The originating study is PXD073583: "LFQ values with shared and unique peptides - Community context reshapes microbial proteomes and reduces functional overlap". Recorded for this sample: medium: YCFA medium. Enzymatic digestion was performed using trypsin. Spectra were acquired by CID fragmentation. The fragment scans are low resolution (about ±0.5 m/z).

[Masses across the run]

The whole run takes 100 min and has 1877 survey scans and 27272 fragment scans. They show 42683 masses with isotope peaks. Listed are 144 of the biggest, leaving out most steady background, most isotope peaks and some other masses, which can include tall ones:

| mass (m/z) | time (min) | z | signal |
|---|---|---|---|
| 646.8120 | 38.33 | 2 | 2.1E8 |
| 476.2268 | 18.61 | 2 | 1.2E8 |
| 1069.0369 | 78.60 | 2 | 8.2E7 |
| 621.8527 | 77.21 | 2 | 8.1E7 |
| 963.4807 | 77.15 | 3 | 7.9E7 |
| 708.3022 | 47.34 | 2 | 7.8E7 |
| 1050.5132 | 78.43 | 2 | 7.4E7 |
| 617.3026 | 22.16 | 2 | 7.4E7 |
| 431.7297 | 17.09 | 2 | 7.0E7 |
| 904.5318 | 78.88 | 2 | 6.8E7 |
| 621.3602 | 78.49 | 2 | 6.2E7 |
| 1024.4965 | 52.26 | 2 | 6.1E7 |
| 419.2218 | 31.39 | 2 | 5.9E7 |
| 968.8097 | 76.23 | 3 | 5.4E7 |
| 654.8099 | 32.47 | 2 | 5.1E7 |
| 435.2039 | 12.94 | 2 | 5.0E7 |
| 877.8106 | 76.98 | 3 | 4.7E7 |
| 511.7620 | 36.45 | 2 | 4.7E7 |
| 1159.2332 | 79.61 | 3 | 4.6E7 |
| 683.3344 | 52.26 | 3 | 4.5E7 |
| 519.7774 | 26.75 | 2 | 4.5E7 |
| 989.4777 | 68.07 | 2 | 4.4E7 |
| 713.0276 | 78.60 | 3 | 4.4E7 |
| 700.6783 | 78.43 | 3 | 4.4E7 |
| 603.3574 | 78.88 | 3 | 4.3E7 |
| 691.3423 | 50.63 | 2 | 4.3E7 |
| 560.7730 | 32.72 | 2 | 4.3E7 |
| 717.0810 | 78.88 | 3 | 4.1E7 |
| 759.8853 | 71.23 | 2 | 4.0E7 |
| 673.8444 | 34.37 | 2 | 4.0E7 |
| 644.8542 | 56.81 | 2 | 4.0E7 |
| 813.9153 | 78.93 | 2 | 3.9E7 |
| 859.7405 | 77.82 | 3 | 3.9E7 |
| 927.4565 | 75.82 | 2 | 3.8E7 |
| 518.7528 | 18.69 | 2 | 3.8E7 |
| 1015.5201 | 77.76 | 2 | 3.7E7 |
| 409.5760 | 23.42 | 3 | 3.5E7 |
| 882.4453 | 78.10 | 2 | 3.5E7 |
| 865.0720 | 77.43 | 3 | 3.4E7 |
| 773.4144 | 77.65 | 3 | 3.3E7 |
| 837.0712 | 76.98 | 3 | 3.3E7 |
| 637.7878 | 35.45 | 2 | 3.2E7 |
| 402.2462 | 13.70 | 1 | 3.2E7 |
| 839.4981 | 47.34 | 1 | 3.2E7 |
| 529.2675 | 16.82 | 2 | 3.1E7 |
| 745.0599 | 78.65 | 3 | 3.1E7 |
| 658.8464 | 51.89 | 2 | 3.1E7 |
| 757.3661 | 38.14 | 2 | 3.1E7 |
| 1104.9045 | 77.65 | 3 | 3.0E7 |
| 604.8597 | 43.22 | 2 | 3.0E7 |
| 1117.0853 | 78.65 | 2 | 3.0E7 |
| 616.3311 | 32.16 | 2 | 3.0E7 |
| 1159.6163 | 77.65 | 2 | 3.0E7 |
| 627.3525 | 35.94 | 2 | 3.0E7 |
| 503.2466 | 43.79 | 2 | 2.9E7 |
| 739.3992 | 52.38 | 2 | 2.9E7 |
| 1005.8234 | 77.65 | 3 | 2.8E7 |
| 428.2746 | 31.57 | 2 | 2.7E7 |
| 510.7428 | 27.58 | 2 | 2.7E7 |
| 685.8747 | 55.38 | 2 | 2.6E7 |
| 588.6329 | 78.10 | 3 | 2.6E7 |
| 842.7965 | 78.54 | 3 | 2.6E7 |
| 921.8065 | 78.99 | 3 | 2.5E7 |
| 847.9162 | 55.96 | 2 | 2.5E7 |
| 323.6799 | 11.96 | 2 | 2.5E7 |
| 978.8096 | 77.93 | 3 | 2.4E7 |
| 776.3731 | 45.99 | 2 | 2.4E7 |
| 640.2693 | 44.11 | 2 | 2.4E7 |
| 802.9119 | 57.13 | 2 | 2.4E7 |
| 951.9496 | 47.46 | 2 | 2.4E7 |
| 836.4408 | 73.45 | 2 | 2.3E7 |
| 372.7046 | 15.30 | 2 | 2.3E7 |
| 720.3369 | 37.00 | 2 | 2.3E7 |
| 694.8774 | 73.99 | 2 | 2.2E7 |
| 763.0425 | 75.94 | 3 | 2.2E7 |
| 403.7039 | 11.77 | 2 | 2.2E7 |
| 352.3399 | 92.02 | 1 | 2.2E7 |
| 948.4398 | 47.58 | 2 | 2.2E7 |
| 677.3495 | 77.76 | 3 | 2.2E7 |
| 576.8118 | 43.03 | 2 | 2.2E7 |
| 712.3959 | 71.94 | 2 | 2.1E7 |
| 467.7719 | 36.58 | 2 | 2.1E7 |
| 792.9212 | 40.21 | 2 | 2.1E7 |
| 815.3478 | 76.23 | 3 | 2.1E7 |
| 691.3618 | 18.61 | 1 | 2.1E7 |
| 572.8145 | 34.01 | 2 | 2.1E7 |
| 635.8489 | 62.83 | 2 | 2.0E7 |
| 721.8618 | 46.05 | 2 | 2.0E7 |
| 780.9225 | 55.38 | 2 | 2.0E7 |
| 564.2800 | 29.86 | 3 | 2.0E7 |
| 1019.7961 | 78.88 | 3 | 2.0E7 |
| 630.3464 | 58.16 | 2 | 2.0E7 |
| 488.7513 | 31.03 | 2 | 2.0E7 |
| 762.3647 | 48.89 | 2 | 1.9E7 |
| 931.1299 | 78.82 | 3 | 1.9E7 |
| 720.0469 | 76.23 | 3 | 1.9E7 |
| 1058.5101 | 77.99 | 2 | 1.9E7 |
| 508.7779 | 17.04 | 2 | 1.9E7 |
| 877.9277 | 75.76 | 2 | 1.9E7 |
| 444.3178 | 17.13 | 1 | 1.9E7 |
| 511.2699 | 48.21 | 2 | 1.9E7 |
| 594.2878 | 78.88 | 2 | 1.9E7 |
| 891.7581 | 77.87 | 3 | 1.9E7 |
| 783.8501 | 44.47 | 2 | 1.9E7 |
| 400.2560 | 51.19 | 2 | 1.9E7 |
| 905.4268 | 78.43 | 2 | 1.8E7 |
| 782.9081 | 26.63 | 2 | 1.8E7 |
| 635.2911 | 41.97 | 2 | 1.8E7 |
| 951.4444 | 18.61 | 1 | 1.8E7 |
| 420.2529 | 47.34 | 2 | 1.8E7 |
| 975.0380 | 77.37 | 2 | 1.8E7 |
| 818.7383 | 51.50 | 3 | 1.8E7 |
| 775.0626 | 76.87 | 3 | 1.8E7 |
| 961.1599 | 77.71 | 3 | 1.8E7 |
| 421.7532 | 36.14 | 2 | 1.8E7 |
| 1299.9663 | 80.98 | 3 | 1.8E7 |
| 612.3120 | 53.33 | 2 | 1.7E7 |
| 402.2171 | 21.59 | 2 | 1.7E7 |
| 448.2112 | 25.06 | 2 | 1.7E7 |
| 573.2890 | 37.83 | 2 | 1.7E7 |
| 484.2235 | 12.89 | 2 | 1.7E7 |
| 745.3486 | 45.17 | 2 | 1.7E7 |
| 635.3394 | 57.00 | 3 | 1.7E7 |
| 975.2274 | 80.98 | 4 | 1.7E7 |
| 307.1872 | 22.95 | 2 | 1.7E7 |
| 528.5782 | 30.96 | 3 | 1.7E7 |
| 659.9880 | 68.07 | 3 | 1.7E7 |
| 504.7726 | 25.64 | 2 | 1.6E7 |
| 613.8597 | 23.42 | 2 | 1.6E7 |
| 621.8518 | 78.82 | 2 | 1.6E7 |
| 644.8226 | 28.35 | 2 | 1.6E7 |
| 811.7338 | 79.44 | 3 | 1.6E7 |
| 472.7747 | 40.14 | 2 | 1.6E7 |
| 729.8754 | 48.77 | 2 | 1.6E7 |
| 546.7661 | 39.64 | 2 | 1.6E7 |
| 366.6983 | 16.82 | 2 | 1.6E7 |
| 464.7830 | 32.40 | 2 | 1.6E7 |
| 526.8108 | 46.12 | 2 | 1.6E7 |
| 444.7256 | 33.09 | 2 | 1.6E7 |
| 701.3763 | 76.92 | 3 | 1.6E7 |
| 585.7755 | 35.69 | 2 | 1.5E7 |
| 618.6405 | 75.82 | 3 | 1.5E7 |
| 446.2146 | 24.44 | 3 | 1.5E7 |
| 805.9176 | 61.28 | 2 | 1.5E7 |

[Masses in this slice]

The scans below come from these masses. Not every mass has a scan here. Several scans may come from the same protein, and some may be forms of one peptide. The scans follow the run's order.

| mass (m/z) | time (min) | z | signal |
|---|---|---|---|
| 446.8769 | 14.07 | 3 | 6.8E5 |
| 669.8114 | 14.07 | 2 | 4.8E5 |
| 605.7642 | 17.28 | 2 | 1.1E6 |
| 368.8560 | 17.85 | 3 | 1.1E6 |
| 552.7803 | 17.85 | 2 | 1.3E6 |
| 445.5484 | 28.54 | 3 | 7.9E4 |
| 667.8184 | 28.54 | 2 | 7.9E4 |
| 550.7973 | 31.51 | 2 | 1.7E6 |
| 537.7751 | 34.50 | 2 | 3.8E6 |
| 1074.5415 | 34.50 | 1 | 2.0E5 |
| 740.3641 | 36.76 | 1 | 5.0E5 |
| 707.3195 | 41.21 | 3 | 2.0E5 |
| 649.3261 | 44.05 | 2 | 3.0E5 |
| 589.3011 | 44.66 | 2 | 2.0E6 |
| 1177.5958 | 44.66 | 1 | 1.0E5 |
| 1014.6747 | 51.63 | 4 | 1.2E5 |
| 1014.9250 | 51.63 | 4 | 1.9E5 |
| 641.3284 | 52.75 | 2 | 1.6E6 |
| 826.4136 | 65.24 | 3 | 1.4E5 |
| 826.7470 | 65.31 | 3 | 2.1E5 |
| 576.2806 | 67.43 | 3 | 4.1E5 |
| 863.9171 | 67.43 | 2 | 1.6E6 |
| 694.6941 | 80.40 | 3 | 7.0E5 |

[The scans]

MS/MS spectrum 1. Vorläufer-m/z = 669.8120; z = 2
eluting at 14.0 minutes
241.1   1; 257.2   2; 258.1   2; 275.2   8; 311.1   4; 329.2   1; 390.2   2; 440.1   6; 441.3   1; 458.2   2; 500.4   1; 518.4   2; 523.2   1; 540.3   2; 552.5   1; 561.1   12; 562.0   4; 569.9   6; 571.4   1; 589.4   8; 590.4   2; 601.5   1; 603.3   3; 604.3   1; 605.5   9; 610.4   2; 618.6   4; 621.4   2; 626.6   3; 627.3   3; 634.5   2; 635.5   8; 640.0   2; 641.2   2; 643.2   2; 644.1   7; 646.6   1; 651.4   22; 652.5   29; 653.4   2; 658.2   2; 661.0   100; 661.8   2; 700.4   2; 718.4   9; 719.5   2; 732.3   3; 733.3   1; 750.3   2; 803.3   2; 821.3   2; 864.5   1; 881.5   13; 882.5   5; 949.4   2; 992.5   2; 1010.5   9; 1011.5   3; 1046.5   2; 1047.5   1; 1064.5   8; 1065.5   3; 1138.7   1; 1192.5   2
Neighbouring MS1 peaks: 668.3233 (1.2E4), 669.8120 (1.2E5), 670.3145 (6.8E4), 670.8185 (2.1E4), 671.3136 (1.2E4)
Putative peptide: EAQEYEAQDKK [near certain, 99%]
Protein: Chaperone protein DnaK (dnaK, A0A1M5Z975, Butyrivibrio fibrisolvens)
Annotated peaks:
ion	m/z
y2	275.2
b3-H2O	311.1
b4-H2O	440.1
y9^2	569.9
y5	589.4
y5+i	590.4
b5-H2O	603.3
y10^2	605.5
parent-H2O^2	661.0
y6	718.4
y6+i	719.5
b6-H2O	732.3
y7	881.5
y7+i	882.5
y8	1010.5
y8+i	1011.5
b9-H2O	1046.5
b9	1064.5
b9+i	1065.5

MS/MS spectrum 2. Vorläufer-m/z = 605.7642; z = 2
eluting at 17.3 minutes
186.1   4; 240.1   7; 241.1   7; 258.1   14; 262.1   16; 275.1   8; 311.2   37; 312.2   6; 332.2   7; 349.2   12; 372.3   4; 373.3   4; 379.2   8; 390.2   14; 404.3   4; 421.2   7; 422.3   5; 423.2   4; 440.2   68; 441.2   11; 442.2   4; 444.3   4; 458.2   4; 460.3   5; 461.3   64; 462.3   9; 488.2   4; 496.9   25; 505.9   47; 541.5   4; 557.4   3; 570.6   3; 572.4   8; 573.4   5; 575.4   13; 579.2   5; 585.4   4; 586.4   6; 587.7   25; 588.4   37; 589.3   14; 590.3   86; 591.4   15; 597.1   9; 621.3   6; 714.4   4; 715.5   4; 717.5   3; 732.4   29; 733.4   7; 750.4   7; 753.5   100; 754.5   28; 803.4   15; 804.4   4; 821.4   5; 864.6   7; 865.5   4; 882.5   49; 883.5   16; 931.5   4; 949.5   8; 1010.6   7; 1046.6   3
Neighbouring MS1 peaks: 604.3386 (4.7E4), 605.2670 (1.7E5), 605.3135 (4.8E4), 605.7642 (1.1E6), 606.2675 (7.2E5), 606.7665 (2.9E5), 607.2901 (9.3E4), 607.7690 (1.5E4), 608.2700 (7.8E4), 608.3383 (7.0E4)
Against scan 1, this peptide measures about 128.10 Da lighter. Shifted by that mass, divided by the ion's charge: scan 1's y5 to 461.3 (y4 here), y6 to 590.3 (y5 here), y7 to 753.5 (y6 here), y8 to 882.5 (y7 here), y9^2 to 505.9 (y8^2 here).
Putative peptide: EAQEYEAQDK [near certain, 99%]
Protein: Chaperone protein DnaK (dnaK, A0A1M5Z975, Butyrivibrio fibrisolvens)
Annotated peaks:
ion	m/z
y2	262.1
b3-H2O	311.2
y3-H2O	372.3
y3	390.2
b4-H2O	440.2
y4-NH3	444.3
b4	458.2
y4	461.3
y4+i	462.3
y8-H2O^2	496.9
y8^2	505.9
y5-H2O	572.4
y5	590.3
y5+i	591.4
parent-H2O^2	597.1
b5	621.3
b6-H2O	732.4
b6	750.4
y6	753.5
y6+i	754.5
b7-H2O	803.4
b7	821.4
y7	882.5
y7+i	883.5
b8-H2O	931.5
b8	949.5
y8	1010.6

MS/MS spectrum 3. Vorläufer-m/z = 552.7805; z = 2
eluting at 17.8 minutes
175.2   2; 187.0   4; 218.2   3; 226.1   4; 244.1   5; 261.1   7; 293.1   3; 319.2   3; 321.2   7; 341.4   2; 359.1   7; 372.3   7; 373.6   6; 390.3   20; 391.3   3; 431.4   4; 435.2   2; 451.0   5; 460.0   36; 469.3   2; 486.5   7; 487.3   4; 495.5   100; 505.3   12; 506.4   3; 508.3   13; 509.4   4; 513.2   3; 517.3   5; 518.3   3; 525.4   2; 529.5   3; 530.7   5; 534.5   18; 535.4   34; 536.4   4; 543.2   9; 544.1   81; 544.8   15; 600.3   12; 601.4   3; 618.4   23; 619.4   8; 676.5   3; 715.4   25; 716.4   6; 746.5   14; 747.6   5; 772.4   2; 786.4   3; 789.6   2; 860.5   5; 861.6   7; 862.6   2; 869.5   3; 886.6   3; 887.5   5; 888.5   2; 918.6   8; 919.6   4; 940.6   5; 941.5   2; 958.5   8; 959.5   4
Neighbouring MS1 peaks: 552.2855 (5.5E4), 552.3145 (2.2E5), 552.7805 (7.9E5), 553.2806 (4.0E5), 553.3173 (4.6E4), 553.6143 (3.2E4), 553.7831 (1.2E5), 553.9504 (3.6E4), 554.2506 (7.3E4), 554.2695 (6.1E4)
Putative peptide: DAGDKIDATAK [near certain, 99%]
Protein: Chaperone protein DnaK (dnaK, A0A1M5Z975, Butyrivibrio fibrisolvens)
Annotated peaks:
ion	m/z
y2	218.2
b3-H2O	226.1
y3	319.2
y4-H2O	372.3
y4	390.3
y4+i	391.3
y9^2	460.0
b5-H2O	469.3
y10^2	495.5
y5	505.3
y5+i	506.4
parent-H2O^2	544.1
b6	600.3
y6	618.4
y6+i	619.4
b7	715.4
b7+i	716.4
y7	746.5
y7+i	747.6
b8	786.4
y8	861.6
y8+i	862.6
b9-H2O	869.5
b9	887.5
b9+i	888.5
y9	918.6
y9+i	919.6
b10-H2O	940.6
b10	958.5
b10+i	959.5

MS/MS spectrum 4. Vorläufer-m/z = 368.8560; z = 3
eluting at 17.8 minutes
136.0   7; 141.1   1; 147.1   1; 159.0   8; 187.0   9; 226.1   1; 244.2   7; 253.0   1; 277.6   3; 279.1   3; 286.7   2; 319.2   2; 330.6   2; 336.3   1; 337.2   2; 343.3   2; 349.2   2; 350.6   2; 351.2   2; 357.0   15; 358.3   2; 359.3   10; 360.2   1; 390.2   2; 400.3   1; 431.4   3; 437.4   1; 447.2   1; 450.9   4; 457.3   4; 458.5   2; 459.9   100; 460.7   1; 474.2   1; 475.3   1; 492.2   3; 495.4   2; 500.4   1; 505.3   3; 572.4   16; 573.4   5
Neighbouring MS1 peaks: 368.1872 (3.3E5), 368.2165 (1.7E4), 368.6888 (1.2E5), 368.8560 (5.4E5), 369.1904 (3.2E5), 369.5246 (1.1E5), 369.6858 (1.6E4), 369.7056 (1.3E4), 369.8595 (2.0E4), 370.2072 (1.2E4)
Same neutral mass as scan 3, in a different charge state and at about the same time. Recurring here: scan 3's y4, y5 and y9^2.
Putative peptide: DAGDKIDATAK [near certain, 99%]
Protein: Chaperone protein DnaK (dnaK, A0A1M5Z975, Butyrivibrio fibrisolvens)
Annotated peaks:
ion	m/z
a2	159.0
b2	187.0
b4	359.3
b4+i	360.2
y4	390.2
y8^2	431.4
y9^2	459.9
y5	505.3
a6	572.4

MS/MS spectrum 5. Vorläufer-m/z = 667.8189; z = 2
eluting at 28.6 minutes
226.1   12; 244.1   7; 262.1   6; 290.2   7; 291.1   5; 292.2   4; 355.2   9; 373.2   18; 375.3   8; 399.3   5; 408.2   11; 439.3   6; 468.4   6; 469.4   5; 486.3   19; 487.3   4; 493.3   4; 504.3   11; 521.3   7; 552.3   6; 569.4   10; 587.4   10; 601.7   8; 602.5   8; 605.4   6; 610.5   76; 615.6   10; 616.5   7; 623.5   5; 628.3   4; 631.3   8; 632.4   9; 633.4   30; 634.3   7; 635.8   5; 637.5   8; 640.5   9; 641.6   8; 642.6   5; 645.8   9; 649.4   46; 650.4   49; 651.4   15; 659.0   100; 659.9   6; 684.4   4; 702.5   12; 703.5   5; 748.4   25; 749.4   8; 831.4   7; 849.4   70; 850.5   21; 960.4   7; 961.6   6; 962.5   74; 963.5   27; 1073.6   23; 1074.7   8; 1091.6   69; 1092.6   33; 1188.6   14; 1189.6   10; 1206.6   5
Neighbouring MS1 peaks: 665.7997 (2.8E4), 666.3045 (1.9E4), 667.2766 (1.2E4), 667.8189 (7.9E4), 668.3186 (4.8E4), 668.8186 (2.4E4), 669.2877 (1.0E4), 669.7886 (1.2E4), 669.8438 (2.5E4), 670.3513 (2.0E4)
Putative peptide: DKELTDEEIDK [near certain, 99%]
Protein: Chaperone protein DnaK (dnaK, A0A1M5Z975, Butyrivibrio fibrisolvens)
Annotated peaks:
ion	m/z
b2-H2O	226.1
y2	262.1
b3-H2O	355.2
b3	373.2
y3	375.3
b4-H2O	468.4
b4	486.3
y4	504.3
b5-H2O	569.4
b5	587.4
y10^2	610.5
y5	633.4
y5+i	634.3
parent-H2O^2	659.0
b6-H2O	684.4
b6	702.5
b6+i	703.5
y6	748.4
y6+i	749.4
y7	849.4
y7+i	850.5
b8	960.4
y8	962.5
y8+i	963.5
b9	1073.6
b9+i	1074.7
y9	1091.6
y9+i	1092.6
b10	1188.6
b10+i	1189.6

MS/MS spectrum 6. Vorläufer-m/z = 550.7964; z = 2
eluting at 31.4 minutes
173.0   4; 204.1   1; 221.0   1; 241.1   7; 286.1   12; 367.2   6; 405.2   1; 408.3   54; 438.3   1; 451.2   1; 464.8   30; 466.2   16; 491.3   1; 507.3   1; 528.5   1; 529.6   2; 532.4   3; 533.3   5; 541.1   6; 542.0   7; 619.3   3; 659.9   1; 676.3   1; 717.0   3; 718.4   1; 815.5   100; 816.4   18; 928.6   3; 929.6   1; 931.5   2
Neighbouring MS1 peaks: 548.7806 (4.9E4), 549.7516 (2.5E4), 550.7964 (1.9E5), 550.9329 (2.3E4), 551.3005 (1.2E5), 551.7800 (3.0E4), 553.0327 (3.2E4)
Putative peptide: TAIPVQNAMR [near certain, 99%]
Protein: Chaperone protein DnaK (dnaK, A0A1M5Z975, Butyrivibrio fibrisolvens)
Annotated peaks:
ion	m/z
b2	173.0
b3	286.1
y7^2	408.3
y8^2	464.8
y4	491.3
parent-H2O^2	542.0
y5	619.3
y7	815.5
y7+i	816.4
y8	928.6
y8+i	929.6

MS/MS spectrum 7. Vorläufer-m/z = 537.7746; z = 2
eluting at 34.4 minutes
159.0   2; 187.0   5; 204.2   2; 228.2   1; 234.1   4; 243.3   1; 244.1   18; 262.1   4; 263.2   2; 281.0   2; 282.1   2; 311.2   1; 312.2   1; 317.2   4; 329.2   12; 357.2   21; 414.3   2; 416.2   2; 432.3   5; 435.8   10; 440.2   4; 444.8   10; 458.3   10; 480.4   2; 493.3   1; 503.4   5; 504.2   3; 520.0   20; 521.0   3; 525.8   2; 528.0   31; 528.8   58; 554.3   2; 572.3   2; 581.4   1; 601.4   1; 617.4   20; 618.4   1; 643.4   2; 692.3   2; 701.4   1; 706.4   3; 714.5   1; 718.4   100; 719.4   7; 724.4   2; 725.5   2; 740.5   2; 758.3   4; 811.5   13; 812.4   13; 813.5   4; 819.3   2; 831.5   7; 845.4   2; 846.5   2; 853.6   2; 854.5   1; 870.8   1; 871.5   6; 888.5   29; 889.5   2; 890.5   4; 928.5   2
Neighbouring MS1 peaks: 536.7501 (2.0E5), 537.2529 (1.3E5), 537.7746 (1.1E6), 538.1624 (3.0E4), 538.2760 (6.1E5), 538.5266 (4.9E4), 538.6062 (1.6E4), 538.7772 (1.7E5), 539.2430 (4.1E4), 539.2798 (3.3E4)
Putative peptide: DAGLTNADLGK [near certain, 99%]
Protein: Chaperone protein DnaK (dnaK, A0A1M5Z975, Butyrivibrio fibrisolvens)
Annotated peaks:
ion	m/z
a2	159.0
y2	204.2
b3	244.1
y3	317.2
a4	329.2
b4	357.2
y4-H2O	414.3
y8^2	416.2
y4	432.3
y9-H2O^2	435.8
b5-H2O	440.2
y9^2	444.8
b5	458.3
y10^2	480.4
y5	503.4
parent-H2O^2	528.8
b6	572.3
y6	617.4
y6+i	618.4
b7	643.4
y7	718.4
y7+i	719.4
b8	758.3
y8	831.5
b9-H2O	853.6
y9	888.5
y9+i	889.5

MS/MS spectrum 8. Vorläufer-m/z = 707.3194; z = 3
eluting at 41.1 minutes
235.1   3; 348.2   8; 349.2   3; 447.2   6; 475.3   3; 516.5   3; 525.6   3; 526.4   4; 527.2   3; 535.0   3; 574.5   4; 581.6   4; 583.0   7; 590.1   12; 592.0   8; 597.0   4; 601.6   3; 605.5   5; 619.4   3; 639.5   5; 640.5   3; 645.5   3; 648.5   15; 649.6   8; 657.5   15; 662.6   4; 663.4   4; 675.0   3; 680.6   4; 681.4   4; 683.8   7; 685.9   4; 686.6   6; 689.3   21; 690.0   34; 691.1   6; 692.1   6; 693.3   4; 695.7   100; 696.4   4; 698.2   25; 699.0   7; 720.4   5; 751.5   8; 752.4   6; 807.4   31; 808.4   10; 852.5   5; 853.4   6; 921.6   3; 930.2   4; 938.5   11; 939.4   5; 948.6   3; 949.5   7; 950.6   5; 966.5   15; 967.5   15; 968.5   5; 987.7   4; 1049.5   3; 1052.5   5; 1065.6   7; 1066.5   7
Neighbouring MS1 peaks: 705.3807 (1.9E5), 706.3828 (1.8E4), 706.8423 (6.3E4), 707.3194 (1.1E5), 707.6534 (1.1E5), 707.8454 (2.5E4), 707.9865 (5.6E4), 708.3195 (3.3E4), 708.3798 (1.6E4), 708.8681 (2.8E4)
Putative peptide: EQHITITSGTNMSDDDIDK [near certain, 99%]
Protein: Chaperone protein DnaK (dnaK, A0A1M5Z975, Butyrivibrio fibrisolvens)
Annotated peaks:
ion	m/z
b12-H2O^2	648.5
b12^2	657.5
y6	720.4
y7	807.4
y7+i	808.4
y8	938.5
y8+i	939.4
y9	1052.5

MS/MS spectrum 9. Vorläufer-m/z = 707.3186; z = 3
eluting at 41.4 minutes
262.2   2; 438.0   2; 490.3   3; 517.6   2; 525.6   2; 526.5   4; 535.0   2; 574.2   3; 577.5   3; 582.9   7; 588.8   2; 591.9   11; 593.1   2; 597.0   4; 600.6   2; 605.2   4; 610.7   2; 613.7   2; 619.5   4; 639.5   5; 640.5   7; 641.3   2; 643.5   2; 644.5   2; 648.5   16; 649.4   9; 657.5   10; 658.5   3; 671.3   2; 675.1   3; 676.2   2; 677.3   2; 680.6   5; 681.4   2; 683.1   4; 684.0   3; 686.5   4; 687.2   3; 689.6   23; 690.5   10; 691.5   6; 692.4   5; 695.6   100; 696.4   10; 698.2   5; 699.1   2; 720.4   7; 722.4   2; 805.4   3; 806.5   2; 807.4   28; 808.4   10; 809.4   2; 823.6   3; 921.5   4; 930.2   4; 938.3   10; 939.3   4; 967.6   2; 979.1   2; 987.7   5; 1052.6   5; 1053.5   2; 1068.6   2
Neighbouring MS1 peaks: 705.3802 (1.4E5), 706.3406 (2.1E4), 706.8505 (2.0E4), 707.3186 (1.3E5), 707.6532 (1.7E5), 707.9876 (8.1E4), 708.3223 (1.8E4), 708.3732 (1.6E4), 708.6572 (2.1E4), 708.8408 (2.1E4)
The same precursor as scan 8 and at about the same time. Recurring here: that scan's b12^2, y6, y7, y8 and y9.
Putative peptide: EQHITITSGTNMSDDDIDK [near certain, 99%]
Protein: Chaperone protein DnaK (dnaK, A0A1M5Z975, Butyrivibrio fibrisolvens)
Annotated peaks:
ion	m/z
b10^2	535.0
b11^2	591.9
y5	605.2
b12-H2O^2	648.5
b12^2	657.5
y6	720.4
y7	807.4
y7+i	808.4
b7	823.6
b17^2	930.2
y8	938.3
y8+i	939.3
b9	967.6
y9	1052.6
y9+i	1053.5
b10	1068.6

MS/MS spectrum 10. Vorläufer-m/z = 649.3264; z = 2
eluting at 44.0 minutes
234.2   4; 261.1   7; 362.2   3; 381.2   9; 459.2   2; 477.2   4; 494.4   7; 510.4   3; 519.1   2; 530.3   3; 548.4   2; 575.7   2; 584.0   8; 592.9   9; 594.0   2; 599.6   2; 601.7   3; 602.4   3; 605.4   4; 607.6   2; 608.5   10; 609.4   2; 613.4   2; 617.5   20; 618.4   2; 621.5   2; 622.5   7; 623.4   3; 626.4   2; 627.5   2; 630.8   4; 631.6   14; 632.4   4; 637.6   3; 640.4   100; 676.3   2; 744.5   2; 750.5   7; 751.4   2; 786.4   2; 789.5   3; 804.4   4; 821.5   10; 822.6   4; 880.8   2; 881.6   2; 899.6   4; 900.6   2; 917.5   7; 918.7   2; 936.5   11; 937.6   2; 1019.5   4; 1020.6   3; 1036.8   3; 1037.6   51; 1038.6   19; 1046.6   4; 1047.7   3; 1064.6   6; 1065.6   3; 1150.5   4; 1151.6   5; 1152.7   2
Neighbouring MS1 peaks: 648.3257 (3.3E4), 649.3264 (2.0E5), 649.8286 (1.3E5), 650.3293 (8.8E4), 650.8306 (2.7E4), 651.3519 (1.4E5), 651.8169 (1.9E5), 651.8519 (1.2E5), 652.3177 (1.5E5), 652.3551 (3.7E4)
Putative peptide: LM[Oxidation]TDAQQLFSK [near certain, 99%]
Protein: Chaperone protein DnaK (dnaK, A0A1M5Z975, Butyrivibrio fibrisolvens)
Annotated peaks:
ion	m/z
y2	234.2
b2	261.1
b3	362.2
y3	381.2
b4-H2O	459.2
b4	477.2
y4	494.4
b5-H2O	530.3
b5	548.4
y10^2	592.9
y5-NH3	605.4
y5	622.5
y5+i	623.4
parent-H2O^2	640.4
b6	676.3
y6	750.5
y6+i	751.4
b7-H2O	786.4
b7	804.4
y7	821.5
y7+i	822.6
b8-H2O	899.6
b8	917.5
b8+i	918.7
y8	936.5
y8+i	937.6
y9	1037.6
y9+i	1038.6
b9-H2O	1046.6
b9	1064.6
b9+i	1065.6
b10	1151.6
b10+i	1152.7

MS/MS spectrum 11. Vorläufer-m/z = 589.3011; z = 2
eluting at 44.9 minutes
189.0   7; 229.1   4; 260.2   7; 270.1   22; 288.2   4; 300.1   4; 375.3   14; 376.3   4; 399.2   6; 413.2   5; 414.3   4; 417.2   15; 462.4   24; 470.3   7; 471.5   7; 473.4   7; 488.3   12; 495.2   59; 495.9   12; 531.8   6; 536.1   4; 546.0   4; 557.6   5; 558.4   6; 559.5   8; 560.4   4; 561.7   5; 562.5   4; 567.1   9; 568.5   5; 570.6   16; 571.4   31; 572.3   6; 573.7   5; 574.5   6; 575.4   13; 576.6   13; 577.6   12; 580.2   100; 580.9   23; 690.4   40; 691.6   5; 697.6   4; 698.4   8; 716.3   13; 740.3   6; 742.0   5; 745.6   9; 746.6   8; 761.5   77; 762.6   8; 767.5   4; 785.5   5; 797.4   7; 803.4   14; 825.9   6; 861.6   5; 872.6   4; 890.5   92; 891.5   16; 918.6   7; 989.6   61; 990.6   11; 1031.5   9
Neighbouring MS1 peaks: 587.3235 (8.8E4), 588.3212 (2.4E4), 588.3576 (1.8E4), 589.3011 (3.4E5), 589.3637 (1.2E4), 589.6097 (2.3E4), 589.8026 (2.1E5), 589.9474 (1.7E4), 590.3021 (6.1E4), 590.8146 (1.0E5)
Putative peptide: STVEADLSDLK [near certain, 99%]
Protein: Chaperone protein DnaK (dnaK, A0A1M5Z975, Butyrivibrio fibrisolvens)
Annotated peaks:
ion	m/z
b2	189.0
b3-H2O	270.1
b3	288.2
y3	375.3
y3+i	376.3
b4-H2O	399.2
b4	417.2
y4	462.4
b5-H2O	470.3
b5	488.3
y9^2	495.2
y5-NH3	558.4
y5	575.4
parent-H2O^2	580.2
y6	690.4
y6+i	691.6
b7-H2O	698.4
b7	716.3
y7	761.5
y7+i	762.6
b8-H2O	785.5
b8	803.4
y8	890.5
y8+i	891.5
y9	989.6
y9+i	990.6
b10	1031.5

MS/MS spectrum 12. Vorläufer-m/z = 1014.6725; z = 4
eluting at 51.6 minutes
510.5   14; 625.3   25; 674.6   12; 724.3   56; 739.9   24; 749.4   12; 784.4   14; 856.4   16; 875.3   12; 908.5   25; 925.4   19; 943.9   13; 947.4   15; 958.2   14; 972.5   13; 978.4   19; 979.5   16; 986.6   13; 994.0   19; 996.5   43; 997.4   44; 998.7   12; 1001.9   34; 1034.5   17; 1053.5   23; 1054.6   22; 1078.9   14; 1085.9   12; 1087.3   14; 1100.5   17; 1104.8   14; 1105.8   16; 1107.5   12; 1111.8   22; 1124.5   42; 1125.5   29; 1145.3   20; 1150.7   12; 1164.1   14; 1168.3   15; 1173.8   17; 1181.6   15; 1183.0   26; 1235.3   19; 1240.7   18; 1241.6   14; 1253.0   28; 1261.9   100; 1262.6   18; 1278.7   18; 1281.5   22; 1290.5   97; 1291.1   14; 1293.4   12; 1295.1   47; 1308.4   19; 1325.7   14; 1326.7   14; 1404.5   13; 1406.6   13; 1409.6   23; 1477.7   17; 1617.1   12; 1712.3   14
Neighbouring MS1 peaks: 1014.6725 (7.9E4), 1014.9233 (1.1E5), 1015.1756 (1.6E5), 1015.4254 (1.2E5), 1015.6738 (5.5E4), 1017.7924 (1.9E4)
Putative peptide: MYENMQQQAGPQAGPGPDMGGAGASSQGANNDDVVDGDYR [very likely, 90%]
Protein: Chaperone protein DnaK (dnaK, A0A1M5Z975, Butyrivibrio fibrisolvens)
Annotated peaks:
ion	m/z
y5	625.3
y6	724.3
y16^2	856.4
b7	925.4
y9	1053.5
b9	1124.5
b9+i	1125.5
b24-H2O^2	1164.1
b10	1181.6
y26^2	1261.9
b11	1278.7
y11	1281.5
y27^2	1290.5
y28^2	1325.7
b12	1406.6
y13	1409.6
b13	1477.7
b33^2	1617.1

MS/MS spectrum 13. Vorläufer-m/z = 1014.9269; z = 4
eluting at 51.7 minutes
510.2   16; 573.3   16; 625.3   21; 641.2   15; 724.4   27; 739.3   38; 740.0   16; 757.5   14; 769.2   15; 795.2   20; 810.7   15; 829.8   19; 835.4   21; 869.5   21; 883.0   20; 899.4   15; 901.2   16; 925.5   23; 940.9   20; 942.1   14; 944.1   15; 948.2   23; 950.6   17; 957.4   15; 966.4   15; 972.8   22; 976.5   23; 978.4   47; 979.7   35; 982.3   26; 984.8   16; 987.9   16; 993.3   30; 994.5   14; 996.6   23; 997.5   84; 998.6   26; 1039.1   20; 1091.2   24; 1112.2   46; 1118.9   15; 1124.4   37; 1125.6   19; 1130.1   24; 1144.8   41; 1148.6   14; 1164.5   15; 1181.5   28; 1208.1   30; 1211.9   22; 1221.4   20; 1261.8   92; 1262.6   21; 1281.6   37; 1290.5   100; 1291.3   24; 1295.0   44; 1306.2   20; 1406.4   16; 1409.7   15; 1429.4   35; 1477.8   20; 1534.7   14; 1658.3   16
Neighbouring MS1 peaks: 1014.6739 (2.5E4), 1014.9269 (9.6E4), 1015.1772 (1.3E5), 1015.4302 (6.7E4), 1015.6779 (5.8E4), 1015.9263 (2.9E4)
Putative peptide: MYENMQQQAGPQAGPGPDMGGAGASSQGANNDDVVDGDYR selected as M+1 [very likely, 85%]
Protein: Chaperone protein DnaK (dnaK, A0A1M5Z975, Butyrivibrio fibrisolvens)
Annotated peaks:
ion	m/z
y4 or a4	510.2
y5	625.3
y6	724.4
b7	925.5
y20^2	984.8
b9	1124.4
b9+i	1125.6
b10	1181.5
y26^2	1261.8
y11	1281.6
y27^2	1290.5
y13	1409.7
b14	1534.7

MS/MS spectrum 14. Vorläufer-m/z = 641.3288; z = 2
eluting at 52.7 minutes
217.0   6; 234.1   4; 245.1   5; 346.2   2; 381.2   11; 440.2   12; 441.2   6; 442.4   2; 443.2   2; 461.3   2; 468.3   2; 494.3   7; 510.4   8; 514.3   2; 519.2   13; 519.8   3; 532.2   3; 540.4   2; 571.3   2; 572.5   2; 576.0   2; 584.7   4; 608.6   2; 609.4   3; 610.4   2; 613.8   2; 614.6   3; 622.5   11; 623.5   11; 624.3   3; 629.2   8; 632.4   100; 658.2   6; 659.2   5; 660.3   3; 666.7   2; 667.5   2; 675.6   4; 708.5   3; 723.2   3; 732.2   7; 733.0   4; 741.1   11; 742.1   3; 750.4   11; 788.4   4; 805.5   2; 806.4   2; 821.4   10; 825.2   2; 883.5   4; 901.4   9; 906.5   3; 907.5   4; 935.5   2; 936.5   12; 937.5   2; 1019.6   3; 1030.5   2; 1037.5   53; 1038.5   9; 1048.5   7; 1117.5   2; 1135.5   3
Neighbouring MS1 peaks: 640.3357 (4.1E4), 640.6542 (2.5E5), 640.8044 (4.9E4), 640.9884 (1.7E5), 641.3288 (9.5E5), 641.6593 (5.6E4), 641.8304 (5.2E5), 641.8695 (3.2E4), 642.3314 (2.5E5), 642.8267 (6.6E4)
Relative to scan 10, this peptide measures about 16.00 Da lighter. Shared peaks include that scan's y2, y3, y4, y5, y6, y7, y8 and y9. Shifted by that mass: scan 10's b2 to 245.1, b3 to 346.2, b4 to 461.3, b5 to 532.2, b6 to 660.3.
Putative peptide: LMTDAQQLFSK [near certain, 99%]
Protein: Chaperone protein DnaK (dnaK, A0A1M5Z975, Butyrivibrio fibrisolvens)
Annotated peaks:
ion	m/z
y2	234.1
b2	245.1
b3	346.2
y3	381.2
b4	461.3
y4	494.3
y9-H2O^2	510.4
b5-H2O	514.3
y9^2	519.2
b5	532.2
y5	622.5
parent-H2O^2	632.4
b6	660.3
y6	750.4
b7	788.4
y7	821.4
b8-H2O	883.5
b8	901.4
y8	936.5
y8+i	937.5
y9-H2O	1019.6
b9-H2O	1030.5
y9	1037.5
y9+i	1038.5
b9	1048.5
b10-H2O	1117.5
b10	1135.5

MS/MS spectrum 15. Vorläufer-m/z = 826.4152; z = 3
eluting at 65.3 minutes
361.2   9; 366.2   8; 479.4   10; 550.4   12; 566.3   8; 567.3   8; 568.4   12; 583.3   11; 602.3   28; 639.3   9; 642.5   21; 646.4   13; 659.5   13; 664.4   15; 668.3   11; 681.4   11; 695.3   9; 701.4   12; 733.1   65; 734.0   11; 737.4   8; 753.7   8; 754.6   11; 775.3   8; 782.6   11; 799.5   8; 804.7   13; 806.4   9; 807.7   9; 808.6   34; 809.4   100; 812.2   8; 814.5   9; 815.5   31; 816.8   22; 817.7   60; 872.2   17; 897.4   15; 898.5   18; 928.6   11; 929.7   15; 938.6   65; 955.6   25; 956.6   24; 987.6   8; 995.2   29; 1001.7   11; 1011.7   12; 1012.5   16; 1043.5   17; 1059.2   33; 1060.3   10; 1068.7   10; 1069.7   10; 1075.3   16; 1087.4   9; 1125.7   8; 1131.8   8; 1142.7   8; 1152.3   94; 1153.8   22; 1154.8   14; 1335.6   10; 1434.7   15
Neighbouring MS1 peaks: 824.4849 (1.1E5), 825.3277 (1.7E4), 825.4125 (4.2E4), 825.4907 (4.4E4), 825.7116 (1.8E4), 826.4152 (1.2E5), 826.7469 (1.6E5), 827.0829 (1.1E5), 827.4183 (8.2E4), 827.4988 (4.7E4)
Putative peptide: SQIFSTAADNQTAVDINVLQGER [near certain, 99%]
Protein: Chaperone protein DnaK (dnaK, A0A1M5Z975, Butyrivibrio fibrisolvens)
Annotated peaks:
ion	m/z
y3	361.2
y5	602.3
b6-H2O	646.4
b13-H2O^2	659.5
b6	664.4
b13^2	668.3
y6	701.4
b15^2	775.3
b8	806.4
y7	815.5
y16^2	872.2
y8	928.6
b18^2	938.6
b19^2	995.2
y19^2	1001.7
y9	1043.5
b20^2	1059.2
y20^2	1075.3
y21^2	1131.8
y10	1142.7
b22^2	1152.3
b13	1335.6
b14	1434.7

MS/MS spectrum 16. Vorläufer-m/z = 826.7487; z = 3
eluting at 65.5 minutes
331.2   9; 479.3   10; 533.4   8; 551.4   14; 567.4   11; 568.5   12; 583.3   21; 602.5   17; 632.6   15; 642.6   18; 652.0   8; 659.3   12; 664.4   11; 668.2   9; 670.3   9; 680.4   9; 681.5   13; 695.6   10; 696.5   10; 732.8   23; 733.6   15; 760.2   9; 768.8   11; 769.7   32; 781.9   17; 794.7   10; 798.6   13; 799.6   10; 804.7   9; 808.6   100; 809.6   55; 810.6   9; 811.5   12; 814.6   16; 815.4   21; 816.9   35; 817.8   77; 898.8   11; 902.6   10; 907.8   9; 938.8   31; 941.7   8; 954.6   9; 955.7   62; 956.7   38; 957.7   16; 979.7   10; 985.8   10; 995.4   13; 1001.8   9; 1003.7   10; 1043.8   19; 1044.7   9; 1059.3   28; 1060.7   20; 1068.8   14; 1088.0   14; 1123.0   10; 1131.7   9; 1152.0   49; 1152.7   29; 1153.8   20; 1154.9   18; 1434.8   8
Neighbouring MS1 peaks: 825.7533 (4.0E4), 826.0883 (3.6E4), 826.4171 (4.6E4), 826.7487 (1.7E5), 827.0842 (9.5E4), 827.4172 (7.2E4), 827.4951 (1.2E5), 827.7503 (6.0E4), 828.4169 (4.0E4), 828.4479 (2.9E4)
Putative peptide: SQIFSTAADNQTAVDINVLQGER selected as M+1 [very likely, 90%]
Protein: Chaperone protein DnaK (dnaK, A0A1M5Z975, Butyrivibrio fibrisolvens)
Annotated peaks:
ion	m/z
y5	602.5
b6	664.4
y7	815.4
y17^2	907.8
b18^2	938.8
b19^2	995.4
y19^2	1001.8
y9	1043.8
y9+i	1044.7
b20^2	1059.3
b21^2	1088.0
y21^2	1131.7
b22^2	1152.0
b14	1434.8

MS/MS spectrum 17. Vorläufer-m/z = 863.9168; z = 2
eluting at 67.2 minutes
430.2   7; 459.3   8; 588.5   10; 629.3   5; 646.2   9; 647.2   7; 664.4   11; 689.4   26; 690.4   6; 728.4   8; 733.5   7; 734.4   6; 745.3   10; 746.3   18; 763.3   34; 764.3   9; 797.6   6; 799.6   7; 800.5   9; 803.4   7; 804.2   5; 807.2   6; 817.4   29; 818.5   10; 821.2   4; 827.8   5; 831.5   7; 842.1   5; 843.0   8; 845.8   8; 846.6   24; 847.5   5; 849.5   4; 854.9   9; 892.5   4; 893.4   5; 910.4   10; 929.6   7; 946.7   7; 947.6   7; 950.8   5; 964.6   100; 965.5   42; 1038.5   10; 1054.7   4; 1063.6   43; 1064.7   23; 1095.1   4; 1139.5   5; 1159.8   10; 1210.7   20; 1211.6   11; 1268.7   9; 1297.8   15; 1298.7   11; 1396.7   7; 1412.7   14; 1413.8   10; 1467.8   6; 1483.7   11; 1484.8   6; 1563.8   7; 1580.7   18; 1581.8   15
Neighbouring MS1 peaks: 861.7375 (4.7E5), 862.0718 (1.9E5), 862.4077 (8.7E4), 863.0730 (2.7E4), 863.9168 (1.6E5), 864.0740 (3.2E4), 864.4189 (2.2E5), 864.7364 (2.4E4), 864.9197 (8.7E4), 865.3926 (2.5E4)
Putative peptide: NEADSFVFQTEQALK [near certain, 99%]
Protein: Chaperone protein DnaK (dnaK, A0A1M5Z975, Butyrivibrio fibrisolvens)
Annotated peaks:
ion	m/z
b4	430.2
y4	459.3
y5	588.5
b6-H2O	646.2
b6	664.4
y6	689.4
y6+i	690.4
b7-H2O	745.3
b7-NH3	746.3
b7	763.3
b7+i	764.3
y7-H2O	799.6
y7-NH3	800.5
y7	817.4
y7+i	818.5
parent-H2O^2	854.9
b8-H2O	892.5
b8-NH3	893.4
b8	910.4
y8-NH3	947.6
y8	964.6
y8+i	965.5
b9	1038.5
y9	1063.6
y9+i	1064.7
b10	1139.5
y10	1210.7
y10+i	1211.6
b11	1268.7
y11	1297.8
y11+i	1298.7
b12	1396.7
y12	1412.7
y12+i	1413.8
b13	1467.8
y13	1483.7
y13+i	1484.8
b14-NH3	1563.8
b14	1580.7
b14+i	1581.8

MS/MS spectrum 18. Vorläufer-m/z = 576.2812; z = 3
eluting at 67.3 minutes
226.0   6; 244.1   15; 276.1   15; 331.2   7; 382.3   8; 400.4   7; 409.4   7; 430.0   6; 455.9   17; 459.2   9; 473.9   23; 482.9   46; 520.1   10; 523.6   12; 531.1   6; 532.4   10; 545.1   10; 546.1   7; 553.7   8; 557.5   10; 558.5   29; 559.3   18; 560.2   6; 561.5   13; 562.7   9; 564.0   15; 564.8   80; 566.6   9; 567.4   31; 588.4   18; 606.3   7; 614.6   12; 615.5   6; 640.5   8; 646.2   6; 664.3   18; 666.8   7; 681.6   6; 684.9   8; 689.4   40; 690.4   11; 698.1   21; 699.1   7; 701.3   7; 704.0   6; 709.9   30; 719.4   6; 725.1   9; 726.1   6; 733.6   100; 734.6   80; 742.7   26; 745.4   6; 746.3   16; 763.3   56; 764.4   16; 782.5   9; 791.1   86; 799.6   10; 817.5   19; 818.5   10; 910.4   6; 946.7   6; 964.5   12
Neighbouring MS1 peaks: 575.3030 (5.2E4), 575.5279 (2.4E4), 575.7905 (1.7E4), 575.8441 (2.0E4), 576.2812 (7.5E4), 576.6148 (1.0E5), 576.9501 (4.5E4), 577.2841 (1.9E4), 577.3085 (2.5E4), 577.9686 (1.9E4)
Same neutral mass as scan 17, at another charge and at about the same time. Recurring here: that scan's b6, b7, b8, y4, y5, y6, y7 and y8.
Putative peptide: NEADSFVFQTEQALK [near certain, 99%]
Protein: Chaperone protein DnaK (dnaK, A0A1M5Z975, Butyrivibrio fibrisolvens)
Annotated peaks:
ion	m/z
b2-H2O	226.0
b2	244.1
y3	331.2
b7^2	382.3
y7-H2O^2	400.4
y7^2	409.4
b8^2	455.9
y4	459.2
y8-H2O^2	473.9
y8^2	482.9
y9^2	532.4
b10-H2O^2	561.5
y5	588.4
y11-H2O^2	640.5
b6-H2O	646.2
b6	664.3
y6	689.4
y6+i	690.4
y13^2	742.7
b7-H2O	745.4
b7-NH3	746.3
b7	763.3
b7+i	764.4
b14^2	791.1
y7	817.5
y7+i	818.5
b8	910.4
y8	964.5

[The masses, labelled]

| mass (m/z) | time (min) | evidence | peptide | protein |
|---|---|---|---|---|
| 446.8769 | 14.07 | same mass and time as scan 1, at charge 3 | EAQEYEAQDKK | dnaK |
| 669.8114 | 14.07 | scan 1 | EAQEYEAQDKK | dnaK |
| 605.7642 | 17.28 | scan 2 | EAQEYEAQDK | dnaK |
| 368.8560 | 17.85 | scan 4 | DAGDKIDATAK | dnaK |
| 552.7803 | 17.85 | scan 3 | DAGDKIDATAK | dnaK |
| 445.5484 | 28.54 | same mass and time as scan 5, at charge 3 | DKELTDEEIDK | dnaK |
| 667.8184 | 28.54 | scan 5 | DKELTDEEIDK | dnaK |
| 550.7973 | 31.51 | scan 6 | TAIPVQNAMR | dnaK |
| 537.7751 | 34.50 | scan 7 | DAGLTNADLGK | dnaK |
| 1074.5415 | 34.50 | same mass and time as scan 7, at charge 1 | DAGLTNADLGK | dnaK |
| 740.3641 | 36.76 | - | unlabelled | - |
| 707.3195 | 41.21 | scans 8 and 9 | EQHITITSGTNMSDDDIDK | dnaK |
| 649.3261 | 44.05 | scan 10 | LM[Oxidation]TDAQQLFSK | dnaK |
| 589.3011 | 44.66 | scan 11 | STVEADLSDLK | dnaK |
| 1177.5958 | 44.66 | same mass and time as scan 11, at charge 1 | STVEADLSDLK | dnaK |
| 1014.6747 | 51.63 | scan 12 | MYENMQQQAGPQAGPGPDMGGAGASSQGANNDDVVDGDYR | dnaK |
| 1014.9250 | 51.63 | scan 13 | MYENMQQQAGPQAGPGPDMGGAGASSQGANNDDVVDGDYR selected as M+1 | dnaK |
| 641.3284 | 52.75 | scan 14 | LMTDAQQLFSK | dnaK |
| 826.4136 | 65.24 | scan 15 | SQIFSTAADNQTAVDINVLQGER | dnaK |
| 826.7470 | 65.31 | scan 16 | SQIFSTAADNQTAVDINVLQGER selected as M+1 | dnaK |
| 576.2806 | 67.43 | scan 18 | NEADSFVFQTEQALK | dnaK |
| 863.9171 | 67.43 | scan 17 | NEADSFVFQTEQALK | dnaK |
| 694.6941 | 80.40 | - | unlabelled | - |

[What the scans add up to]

- Scans 1, 2, 3, 4, 5, 6, 7, 8, 9, 10, 11, 12, 13, 14, 15, 16, 17 and 18: 12 peptides of Chaperone protein DnaK (dnaK, A0A1M5Z975, Butyrivibrio fibrisolvens). These scans cover residues 287-307, 396-418, 469-487, 491-501, 510-546, 554-564 and 572-622 of its 624 residues.